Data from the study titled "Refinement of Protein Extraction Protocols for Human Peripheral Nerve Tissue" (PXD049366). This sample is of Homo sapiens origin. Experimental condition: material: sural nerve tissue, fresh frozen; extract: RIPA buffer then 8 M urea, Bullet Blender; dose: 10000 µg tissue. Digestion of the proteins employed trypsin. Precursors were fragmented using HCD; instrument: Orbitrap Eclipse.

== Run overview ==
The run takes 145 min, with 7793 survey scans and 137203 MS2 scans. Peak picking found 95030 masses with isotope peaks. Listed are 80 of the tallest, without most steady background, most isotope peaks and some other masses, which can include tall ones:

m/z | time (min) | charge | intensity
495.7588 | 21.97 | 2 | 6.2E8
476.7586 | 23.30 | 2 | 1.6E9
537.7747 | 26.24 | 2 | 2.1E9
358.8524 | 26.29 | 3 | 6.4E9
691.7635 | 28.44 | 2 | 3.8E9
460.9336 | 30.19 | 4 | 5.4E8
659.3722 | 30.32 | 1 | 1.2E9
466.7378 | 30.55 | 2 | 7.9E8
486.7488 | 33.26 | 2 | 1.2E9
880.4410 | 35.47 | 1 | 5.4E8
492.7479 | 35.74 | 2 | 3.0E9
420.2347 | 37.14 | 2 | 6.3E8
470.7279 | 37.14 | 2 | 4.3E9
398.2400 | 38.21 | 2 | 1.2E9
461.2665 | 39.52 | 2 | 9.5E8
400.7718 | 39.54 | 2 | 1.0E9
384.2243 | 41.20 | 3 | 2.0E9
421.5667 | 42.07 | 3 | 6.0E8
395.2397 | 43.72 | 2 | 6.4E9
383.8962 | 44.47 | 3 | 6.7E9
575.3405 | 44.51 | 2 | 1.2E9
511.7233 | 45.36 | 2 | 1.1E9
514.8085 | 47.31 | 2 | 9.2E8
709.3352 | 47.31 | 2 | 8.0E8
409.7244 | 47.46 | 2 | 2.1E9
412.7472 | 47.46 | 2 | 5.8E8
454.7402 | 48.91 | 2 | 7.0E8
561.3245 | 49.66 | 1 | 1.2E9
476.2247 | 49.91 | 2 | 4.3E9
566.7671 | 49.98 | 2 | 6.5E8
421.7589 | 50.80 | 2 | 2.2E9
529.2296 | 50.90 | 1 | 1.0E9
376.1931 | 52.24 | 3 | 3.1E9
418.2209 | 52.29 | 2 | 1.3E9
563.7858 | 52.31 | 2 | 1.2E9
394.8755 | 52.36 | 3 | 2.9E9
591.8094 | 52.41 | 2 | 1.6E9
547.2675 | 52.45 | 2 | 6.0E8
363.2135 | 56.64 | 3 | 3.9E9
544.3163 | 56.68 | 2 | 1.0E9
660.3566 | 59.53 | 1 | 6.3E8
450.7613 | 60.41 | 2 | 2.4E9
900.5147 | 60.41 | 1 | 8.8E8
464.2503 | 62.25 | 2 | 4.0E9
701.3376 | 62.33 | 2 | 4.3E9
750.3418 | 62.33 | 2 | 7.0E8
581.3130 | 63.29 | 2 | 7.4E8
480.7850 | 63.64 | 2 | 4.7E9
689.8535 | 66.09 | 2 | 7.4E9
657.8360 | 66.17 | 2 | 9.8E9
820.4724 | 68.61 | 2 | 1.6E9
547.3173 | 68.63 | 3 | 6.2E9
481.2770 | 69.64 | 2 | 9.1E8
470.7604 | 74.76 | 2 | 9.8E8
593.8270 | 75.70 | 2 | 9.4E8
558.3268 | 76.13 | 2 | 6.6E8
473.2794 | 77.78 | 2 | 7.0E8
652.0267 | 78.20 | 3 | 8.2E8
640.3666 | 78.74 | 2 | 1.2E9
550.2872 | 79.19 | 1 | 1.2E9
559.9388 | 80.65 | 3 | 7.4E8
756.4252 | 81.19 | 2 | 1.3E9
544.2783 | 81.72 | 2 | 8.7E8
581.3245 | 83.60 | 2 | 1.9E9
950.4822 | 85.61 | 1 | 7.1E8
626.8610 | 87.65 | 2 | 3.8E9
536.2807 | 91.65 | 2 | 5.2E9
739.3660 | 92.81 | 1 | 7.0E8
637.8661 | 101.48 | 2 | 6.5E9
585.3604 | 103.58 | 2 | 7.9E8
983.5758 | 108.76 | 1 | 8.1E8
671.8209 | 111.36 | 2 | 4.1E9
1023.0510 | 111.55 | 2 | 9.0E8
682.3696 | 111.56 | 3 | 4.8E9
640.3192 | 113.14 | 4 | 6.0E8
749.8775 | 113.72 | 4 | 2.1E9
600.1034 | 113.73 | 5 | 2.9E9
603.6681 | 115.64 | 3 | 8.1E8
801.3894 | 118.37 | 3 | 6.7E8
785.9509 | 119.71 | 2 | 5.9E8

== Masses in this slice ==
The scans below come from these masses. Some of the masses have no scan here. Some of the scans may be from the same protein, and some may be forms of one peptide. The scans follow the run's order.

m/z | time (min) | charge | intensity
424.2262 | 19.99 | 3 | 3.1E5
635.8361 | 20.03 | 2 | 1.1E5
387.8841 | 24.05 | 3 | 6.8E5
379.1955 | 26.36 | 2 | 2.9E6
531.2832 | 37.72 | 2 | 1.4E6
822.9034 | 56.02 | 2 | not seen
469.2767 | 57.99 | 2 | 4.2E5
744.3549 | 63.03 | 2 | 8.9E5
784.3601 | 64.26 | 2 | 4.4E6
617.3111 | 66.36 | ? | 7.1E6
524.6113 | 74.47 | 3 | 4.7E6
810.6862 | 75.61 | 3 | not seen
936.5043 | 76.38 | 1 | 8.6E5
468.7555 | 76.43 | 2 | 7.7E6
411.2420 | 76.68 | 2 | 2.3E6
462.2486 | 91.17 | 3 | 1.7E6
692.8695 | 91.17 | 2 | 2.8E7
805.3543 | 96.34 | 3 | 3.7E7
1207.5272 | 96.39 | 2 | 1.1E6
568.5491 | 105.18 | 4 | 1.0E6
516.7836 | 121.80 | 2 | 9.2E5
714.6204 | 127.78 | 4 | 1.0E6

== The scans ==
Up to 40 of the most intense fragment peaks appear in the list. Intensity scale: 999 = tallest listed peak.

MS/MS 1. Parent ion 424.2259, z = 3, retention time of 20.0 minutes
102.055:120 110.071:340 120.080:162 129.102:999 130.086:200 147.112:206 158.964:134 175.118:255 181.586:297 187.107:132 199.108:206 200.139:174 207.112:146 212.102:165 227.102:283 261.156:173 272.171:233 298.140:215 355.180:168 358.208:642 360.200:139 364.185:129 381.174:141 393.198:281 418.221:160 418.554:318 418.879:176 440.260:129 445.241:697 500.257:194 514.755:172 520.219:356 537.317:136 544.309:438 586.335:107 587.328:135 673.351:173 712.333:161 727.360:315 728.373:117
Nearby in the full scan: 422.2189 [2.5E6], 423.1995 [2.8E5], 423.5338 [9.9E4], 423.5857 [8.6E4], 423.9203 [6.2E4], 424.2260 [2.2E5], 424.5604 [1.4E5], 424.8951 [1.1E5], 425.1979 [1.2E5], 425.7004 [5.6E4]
Rank 1: AKPEATEVSPNK
Probability correct: 99%
Marked peaks:
102.055	imm E
129.102	y1-18
130.086	y1-17
147.112	y1
200.139	b2
261.156	y2
298.140	int PEA
355.180	b7-18(2+)
358.208	y3
364.185	b7(2+)
418.221	prec-18(3+)
418.554	prec-17(3+)
445.241	y4
544.309	y5
673.351	y6
727.360	b7

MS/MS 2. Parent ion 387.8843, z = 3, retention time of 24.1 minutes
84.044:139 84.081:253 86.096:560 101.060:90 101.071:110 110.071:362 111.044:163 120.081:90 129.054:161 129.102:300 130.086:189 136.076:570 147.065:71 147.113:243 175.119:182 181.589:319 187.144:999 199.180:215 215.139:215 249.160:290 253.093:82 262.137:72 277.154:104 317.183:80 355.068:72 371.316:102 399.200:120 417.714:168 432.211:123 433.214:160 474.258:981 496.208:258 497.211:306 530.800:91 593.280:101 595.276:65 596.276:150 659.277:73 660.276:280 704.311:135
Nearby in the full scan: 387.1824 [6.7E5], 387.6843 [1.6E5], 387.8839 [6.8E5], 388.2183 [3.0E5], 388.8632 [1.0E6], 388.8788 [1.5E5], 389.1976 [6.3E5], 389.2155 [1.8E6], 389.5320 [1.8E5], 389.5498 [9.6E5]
Rank 1: TLLLQGHHDK
Probability correct: 99%
Marked peaks:
84.044	imm Q-17
84.081	imm K-17
86.096	imm L/I
101.071	imm Q
110.071	imm H
129.102	y1-18
130.086	y1-17
147.113	y1
187.144	a2
215.139	b2
253.093	int HD
262.137	y2
399.200	y3
417.714	y7(2+)
474.258	y8(2+)
530.800	y9(2+)
593.280	y5
704.311	y6-17

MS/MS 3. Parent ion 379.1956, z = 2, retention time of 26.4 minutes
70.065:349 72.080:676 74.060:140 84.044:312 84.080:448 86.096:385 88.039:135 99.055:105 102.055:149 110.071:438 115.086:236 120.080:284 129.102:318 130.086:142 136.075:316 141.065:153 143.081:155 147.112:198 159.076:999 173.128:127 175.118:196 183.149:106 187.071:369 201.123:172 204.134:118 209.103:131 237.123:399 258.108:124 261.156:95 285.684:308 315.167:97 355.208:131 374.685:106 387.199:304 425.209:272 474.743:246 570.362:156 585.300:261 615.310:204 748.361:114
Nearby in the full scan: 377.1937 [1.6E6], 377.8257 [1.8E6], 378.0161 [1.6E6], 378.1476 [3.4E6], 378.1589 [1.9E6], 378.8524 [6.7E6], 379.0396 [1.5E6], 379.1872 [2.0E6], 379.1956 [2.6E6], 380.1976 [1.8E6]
Rank 1: AADLPDR
Probability correct: 40%
Marked peaks:
70.065	imm P
86.096	imm L/I
88.039	imm D
115.086	a2
143.081	b2
175.118	y1
258.108	b3
387.199	y3
615.310	y5

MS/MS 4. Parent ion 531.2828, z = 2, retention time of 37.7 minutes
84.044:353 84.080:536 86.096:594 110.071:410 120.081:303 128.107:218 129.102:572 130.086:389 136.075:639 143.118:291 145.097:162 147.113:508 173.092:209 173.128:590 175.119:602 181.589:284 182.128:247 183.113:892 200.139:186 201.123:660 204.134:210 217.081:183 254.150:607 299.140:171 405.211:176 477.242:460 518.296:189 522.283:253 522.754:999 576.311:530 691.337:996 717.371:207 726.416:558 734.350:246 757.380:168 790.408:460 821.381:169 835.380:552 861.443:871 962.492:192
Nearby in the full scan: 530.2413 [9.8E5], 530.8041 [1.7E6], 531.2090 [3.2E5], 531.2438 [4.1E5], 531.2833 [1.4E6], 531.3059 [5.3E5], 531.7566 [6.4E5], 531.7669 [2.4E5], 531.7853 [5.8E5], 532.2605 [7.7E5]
Rank 1: VTAVDVSTNR
Probability correct: 99%
Marked peaks:
145.097	int TA-28
173.092	int TA
173.128	a2
175.119	y1
183.113	b2-18
201.123	b2
254.150	b3-18
477.242	y4
522.283	prec-18(2+)
576.311	y5
691.337	y6
790.408	y7
861.443	y8
962.492	y9

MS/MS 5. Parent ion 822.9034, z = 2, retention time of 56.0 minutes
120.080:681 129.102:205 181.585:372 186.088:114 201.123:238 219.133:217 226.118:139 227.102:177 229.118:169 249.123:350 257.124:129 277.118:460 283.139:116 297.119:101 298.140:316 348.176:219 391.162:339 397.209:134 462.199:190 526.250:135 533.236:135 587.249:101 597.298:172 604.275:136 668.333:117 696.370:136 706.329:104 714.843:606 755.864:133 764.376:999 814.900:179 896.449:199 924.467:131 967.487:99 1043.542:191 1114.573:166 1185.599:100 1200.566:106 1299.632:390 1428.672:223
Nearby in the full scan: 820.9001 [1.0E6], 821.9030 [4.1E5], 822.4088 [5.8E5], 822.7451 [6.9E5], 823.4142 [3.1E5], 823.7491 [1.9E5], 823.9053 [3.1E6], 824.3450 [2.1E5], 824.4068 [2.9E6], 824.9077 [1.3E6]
Rank 1: VAEVLNDPENMEKR as its M+1 isotope
Probability correct: 25%
Could also be: MAQQAADKYLYVDK as its M+1 isotope (confidence 20%)
Marked peaks for the first candidate:
967.487	b9

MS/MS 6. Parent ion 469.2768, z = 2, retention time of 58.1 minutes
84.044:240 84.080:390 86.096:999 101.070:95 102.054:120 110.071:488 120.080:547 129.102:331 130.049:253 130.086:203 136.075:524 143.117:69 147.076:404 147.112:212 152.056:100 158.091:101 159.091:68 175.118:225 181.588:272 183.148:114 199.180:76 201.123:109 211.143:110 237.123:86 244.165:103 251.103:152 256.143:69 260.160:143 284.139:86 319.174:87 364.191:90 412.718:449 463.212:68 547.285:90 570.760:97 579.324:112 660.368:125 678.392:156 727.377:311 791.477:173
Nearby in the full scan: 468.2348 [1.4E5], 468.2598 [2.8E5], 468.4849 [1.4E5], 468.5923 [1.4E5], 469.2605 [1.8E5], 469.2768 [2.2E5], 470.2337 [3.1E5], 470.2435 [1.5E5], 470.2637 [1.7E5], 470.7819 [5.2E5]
Rank 1: TLHNLVIQ
Probability correct: 35%
Marked peaks:
84.044	imm Q-17
86.096	imm L/I
101.070	imm Q
110.071	imm H
130.049	y1-17
147.076	y1
260.160	y2
579.324	b5
678.392	b6
791.477	b7

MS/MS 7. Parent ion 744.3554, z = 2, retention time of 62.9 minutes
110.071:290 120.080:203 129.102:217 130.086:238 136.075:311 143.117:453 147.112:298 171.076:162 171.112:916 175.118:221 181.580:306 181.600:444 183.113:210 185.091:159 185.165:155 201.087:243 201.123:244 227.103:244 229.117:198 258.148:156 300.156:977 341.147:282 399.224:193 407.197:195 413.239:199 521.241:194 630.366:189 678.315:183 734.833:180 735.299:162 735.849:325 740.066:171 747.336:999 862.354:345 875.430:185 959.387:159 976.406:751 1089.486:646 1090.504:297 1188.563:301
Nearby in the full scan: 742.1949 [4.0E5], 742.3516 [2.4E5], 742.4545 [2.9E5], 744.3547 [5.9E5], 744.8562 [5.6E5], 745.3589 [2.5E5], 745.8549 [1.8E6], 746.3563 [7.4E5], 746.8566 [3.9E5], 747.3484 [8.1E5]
Rank 1: VAEVLNDPENMEK
Probability correct: 99%
Marked peaks:
129.102	y1-18
130.086	y1-17
143.117	a2
147.112	y1
171.112	b2
201.087	int AE
201.123	int EV-28
227.103	int PE
229.117	int EV
258.148	y2-18
300.156	b3
341.147	int PEN
399.224	b4
407.197	y3
413.239	int AEVL
521.241	y4
735.849	prec-17(2+)
747.336	y6
862.354	y7
959.387	y8-17
976.406	y8
1089.486	y9
1188.563	y10

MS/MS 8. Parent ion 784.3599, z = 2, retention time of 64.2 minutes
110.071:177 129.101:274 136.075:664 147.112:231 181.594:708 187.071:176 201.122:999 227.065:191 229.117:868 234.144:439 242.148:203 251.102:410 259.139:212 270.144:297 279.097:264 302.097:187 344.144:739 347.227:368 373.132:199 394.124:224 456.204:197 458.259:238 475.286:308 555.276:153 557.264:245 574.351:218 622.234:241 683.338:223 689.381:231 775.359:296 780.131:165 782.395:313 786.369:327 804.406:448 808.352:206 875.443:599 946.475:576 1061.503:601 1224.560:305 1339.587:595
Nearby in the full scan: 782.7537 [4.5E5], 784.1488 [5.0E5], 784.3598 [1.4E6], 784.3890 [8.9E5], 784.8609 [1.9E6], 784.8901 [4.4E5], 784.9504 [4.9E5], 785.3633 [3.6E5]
Rank 1: VEDYDAADDVQLSK
Probability correct: 99%
Marked peaks:
129.101	y1-18
136.075	imm Y
147.112	y1
187.071	int DA
201.122	a2
229.117	b2
234.144	y2
242.148	int QL
251.102	int DY-28
279.097	int DY
302.097	int ADD
344.144	b3
347.227	y3
373.132	int DAAD
394.124	int DYD
458.259	y4-17
475.286	y4
574.351	y5
622.234	b5
689.381	y6
775.359	prec-18(2+)
804.406	y7
875.443	y8
946.475	y9
1061.503	y10
1224.560	y11
1339.587	y12

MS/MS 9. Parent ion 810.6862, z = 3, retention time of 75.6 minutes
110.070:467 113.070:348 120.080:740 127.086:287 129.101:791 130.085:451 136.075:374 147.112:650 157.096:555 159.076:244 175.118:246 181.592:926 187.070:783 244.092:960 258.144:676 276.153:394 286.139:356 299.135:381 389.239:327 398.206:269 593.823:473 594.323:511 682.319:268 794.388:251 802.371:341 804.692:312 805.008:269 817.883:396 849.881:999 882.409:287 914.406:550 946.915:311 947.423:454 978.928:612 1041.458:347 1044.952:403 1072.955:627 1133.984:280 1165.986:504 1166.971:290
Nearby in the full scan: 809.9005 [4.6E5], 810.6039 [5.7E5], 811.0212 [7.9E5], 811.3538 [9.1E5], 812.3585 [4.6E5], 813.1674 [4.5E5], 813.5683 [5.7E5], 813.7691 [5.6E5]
Rank 1: VGEGMEEGEFSEAREDM(+15.99)AALEK
Probability correct: 90%
Marked peaks:
120.080	imm F
129.101	a2
130.085	y1-17
147.112	y1
157.096	b2
159.076	int GE-28
187.070	int GE
244.092	int GEG
258.144	a3
276.153	y2
286.139	b3
389.239	y3
805.008	prec-17(3+)
817.883	y15-64(2+)
849.881	y15(2+)
882.409	y16-64(2+)
914.406	y16(2+)
978.928	y17(2+)
1072.955	y19(2+)
1133.984	y21-64(2+)
1165.986	y21(2+)

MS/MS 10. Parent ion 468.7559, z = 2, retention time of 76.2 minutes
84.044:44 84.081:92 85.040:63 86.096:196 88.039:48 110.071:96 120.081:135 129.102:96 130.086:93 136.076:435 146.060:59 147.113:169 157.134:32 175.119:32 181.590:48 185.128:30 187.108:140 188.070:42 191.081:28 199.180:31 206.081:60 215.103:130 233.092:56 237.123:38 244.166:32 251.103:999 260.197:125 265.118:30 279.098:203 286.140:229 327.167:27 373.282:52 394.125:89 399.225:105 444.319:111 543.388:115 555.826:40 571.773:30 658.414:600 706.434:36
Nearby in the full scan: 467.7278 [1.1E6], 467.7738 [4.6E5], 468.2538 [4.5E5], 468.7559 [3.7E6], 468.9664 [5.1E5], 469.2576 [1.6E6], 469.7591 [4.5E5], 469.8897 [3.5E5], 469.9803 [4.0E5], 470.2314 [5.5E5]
Rank 1: DYDVALIK
Probability correct: 99%
Marked peaks:
84.081	imm K-17
86.096	imm L/I
88.039	a1
129.102	y1-18
130.086	y1-17
136.076	imm Y
147.113	y1
157.134	int AL-28
185.128	int AL
187.108	int DV-28
215.103	int DV
251.103	a2
260.197	y2
279.098	b2
286.140	int DVA
373.282	y3
394.125	b3
399.225	int DVAL
444.319	y4
543.388	y5
658.414	y6

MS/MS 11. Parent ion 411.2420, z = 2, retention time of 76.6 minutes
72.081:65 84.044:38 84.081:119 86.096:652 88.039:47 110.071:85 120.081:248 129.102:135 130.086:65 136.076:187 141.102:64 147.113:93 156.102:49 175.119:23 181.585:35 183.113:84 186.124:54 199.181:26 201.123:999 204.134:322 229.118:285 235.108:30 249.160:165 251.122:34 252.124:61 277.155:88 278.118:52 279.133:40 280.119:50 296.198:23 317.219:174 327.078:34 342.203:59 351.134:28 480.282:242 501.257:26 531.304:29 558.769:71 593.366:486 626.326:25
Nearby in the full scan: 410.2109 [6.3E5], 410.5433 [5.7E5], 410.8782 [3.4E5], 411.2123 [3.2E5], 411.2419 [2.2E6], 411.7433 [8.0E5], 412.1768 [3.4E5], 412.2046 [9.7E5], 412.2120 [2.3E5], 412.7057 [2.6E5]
Rank 1: DLLYIGK
Probability correct: 99%
Marked peaks:
84.081	imm K-17
86.096	imm L/I
88.039	a1
129.102	y1-18
130.086	y1-17
136.076	imm Y
147.113	y1
186.124	y2-18
201.123	a2
204.134	y2
229.118	b2
249.160	int LY-28
277.155	int LY
317.219	y3
342.203	b3
480.282	y4
593.366	y5

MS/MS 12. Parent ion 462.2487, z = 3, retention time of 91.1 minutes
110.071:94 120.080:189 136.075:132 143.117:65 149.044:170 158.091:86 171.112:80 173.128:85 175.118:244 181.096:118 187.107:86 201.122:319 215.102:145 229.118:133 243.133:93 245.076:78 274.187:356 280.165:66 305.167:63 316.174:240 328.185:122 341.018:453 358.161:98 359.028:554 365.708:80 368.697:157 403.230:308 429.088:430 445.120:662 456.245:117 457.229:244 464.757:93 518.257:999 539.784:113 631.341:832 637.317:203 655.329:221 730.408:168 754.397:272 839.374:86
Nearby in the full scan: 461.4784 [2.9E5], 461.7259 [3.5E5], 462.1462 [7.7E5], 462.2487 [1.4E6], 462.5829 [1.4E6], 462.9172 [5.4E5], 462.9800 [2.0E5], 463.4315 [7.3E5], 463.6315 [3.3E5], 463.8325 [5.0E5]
Rank 1: VDLEPTVIDEVR
Probability correct: 99%
Marked peaks:
158.091	y1-17
173.128	int TV-28
175.118	y1
187.107	a2
201.122	int TV
215.102	b2
229.118	int DL
243.133	int LE
245.076	int DE
274.187	y2
316.174	y5(2+)
328.185	b3
358.161	int DLE
365.708	y6(2+)
403.230	y3
456.245	prec-18(3+)
457.229	b4
464.757	y8(2+)
518.257	y4
631.341	y5
637.317	b6-18
655.329	b6
730.408	y6
754.397	b7

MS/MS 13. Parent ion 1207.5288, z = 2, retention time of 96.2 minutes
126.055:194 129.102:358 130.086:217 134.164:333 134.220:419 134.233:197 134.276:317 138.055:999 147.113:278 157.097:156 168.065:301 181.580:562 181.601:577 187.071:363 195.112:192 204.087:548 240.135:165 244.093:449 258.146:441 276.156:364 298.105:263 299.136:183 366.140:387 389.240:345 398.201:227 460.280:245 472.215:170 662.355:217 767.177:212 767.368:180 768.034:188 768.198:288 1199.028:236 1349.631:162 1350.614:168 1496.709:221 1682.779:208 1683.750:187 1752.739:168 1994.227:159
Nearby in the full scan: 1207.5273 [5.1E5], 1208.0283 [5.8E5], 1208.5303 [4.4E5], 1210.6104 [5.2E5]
Relative to scan 9, the neutral mass is about 15.99 Da lighter. Shared peaks include scan 9's b2, y1, y2 and y3.
Rank 1: VGEGMEEGEFSEAREDMAALEK
Probability correct: 90%
Marked peaks:
129.102	a2
130.086	y1-17
147.113	y1
157.097	b2
244.093	int GEG
258.146	a3
276.156	y2
389.240	y3
460.280	y4
472.215	int ARED
662.355	y6
1349.631	y12
1496.709	y13
1682.779	y15

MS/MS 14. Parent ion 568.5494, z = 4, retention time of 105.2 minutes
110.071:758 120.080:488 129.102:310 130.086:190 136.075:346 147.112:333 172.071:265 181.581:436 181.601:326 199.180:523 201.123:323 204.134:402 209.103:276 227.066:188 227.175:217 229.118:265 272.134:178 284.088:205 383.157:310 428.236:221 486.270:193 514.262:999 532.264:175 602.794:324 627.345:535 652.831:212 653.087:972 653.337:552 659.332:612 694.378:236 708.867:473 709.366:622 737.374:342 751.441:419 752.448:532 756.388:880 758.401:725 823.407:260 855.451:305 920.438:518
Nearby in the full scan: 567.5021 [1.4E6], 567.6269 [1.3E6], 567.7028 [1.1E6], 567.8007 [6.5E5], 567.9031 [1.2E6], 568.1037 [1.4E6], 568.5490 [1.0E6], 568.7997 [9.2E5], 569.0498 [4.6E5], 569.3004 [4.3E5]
Rank 1: RDLEIEVVLFHPNYNIN(+0.98)GK
Probability correct: 85%
Could also be: RDLEIEVVLFHPNYN(+0.98)INGK (confidence 5%); RDLEIEVVLFHPN(+0.98)YNINGK (confidence 5%)
Marked peaks for the first candidate:
110.071	imm H
120.080	imm F
129.102	y1-18
130.086	y1-17
136.075	imm Y
147.112	y1
201.123	int DL-28
204.134	y2
229.118	int DL
272.134	b2
428.236	b7(2+)
486.270	a4
514.262	b4
602.794	y10(2+)
627.345	b5
659.332	y11(2+)
708.867	y12(2+)
709.366	y12(2+) iso1
756.388	b6
758.401	y13(2+)
823.407	y7
855.451	b7
920.438	y8

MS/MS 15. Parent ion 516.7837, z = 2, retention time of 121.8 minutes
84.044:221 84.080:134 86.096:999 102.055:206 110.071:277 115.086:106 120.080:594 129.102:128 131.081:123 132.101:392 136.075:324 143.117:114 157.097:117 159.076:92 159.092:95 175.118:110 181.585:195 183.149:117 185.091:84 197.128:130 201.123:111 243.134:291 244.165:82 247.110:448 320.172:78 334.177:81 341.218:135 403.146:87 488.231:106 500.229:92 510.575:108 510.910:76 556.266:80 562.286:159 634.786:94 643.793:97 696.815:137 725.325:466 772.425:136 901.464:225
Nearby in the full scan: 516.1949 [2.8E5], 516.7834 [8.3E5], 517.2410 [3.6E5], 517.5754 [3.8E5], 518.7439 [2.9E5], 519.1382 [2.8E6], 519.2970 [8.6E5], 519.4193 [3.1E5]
Rank 1: VAYLDPLEL
Probability correct: 98%
Marked peaks:
84.044	imm E-18
86.096	imm L/I
102.055	imm E
132.101	y1
136.075	imm Y
143.117	a2
243.134	y2-18
334.177	b3
562.286	b5
772.425	b7
901.464	b8

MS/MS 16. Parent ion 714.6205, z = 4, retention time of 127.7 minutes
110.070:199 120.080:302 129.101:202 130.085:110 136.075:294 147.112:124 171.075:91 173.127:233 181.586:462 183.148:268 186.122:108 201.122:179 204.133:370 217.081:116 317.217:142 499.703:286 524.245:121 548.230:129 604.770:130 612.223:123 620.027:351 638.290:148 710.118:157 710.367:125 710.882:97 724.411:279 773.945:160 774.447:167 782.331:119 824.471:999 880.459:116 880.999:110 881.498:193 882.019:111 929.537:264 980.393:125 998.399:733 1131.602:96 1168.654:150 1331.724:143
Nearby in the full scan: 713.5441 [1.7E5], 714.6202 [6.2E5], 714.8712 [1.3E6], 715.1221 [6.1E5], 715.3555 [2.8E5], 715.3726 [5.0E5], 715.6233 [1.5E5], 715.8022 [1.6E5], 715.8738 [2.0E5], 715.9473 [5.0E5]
Against scan 11, the neutral mass is about 2033.98 Da heavier. Recurring here: scan 11's y1, y2 and y3.
Rank 1: TDGLHNMGGDPITVIDEIRDLLYIGK
Probability correct: 90%
Marked peaks:
110.070	imm H
129.101	y1-18
130.085	y1-17
136.075	imm Y
147.112	y1
173.127	int TV-28
186.122	y2-18
201.122	int TV
204.133	y2
217.081	b2
317.217	y3
499.703	b10(2+)
524.245	b5
548.230	b11(2+)
604.770	b12(2+)
620.027	y16(3+)
638.290	b6
710.118	prec-18(4+)
710.367	prec-17(4+)
724.411	y12(2+)
773.945	y13(2+)
774.447	y13(2+) iso1
824.471	y14(2+)
880.459	y24(3+)
880.999	y15(2+)
881.498	y15(2+) iso1
929.537	y16(2+)
980.393	b10-18
998.399	b10

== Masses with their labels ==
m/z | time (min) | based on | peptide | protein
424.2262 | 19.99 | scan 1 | AKPEATEVSPNK | BCAM
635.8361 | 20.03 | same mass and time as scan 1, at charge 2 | AKPEATEVSPNK | BCAM
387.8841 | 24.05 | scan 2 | TLLLQGHHDK | WDFY1
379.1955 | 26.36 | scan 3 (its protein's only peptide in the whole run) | AADLPDR (only a guess) | SLC6A1, if the peptide is right (rests on one peptide)
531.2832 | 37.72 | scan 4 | VTAVDVSTNR | HSPA12B
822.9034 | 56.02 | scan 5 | VAEVLNDPENMEKR as its M+1 isotope (only a guess) | KLC1, if the peptide is right
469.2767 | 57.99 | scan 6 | TLHNLVIQ (only a guess) | KLC1 (or a close relative), if the peptide is right
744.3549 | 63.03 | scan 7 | VAEVLNDPENMEK | KLC1
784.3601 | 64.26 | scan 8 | VEDYDAADDVQLSK | BCAM
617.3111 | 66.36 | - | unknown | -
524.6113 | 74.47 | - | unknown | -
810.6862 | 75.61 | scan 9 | VGEGMEEGEFSEAREDM(+15.99)AALEK | TUBA1B (or a close relative)
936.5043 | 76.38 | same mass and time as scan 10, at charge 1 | DYDVALIK | CFB
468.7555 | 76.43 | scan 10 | DYDVALIK | CFB
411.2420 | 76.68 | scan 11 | DLLYIGK | CFB
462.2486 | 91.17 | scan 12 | VDLEPTVIDEVR | TUBA1B (or a close relative)
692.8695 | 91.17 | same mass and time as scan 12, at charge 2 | VDLEPTVIDEVR | TUBA1B (or a close relative)
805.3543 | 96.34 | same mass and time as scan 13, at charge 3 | VGEGMEEGEFSEAREDMAALEK | TUBA1B (or a close relative)
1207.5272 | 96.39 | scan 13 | VGEGMEEGEFSEAREDMAALEK | TUBA1B (or a close relative)
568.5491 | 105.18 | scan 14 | RDLEIEVVLFHPNYNIN(+0.98)GK (site uncertain) | CFB
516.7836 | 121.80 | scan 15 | VAYLDPLEL | BCAM
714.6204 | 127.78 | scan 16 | TDGLHNMGGDPITVIDEIRDLLYIGK | CFB

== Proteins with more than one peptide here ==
- Scans 1, 8 and 15: 3 peptides of Basal cell adhesion molecule (BCAM, P50895). These scans cover residues 145-156, 339-352 and 358-366 of its 628 residues.
- Scans 9, 12 and 13: 2 peptides of Tubulin alpha-1B chain (TUBA1B, P68363). These scans cover residues 68-79 and 409-430 of its 451 residues. Each could also come from a close relative.
- Scans 10, 11, 14 and 16: 4 peptides of Complement factor B (CFB, P00751). These scans cover residues 388-413, 546-564 and 574-581 of its 764 residues.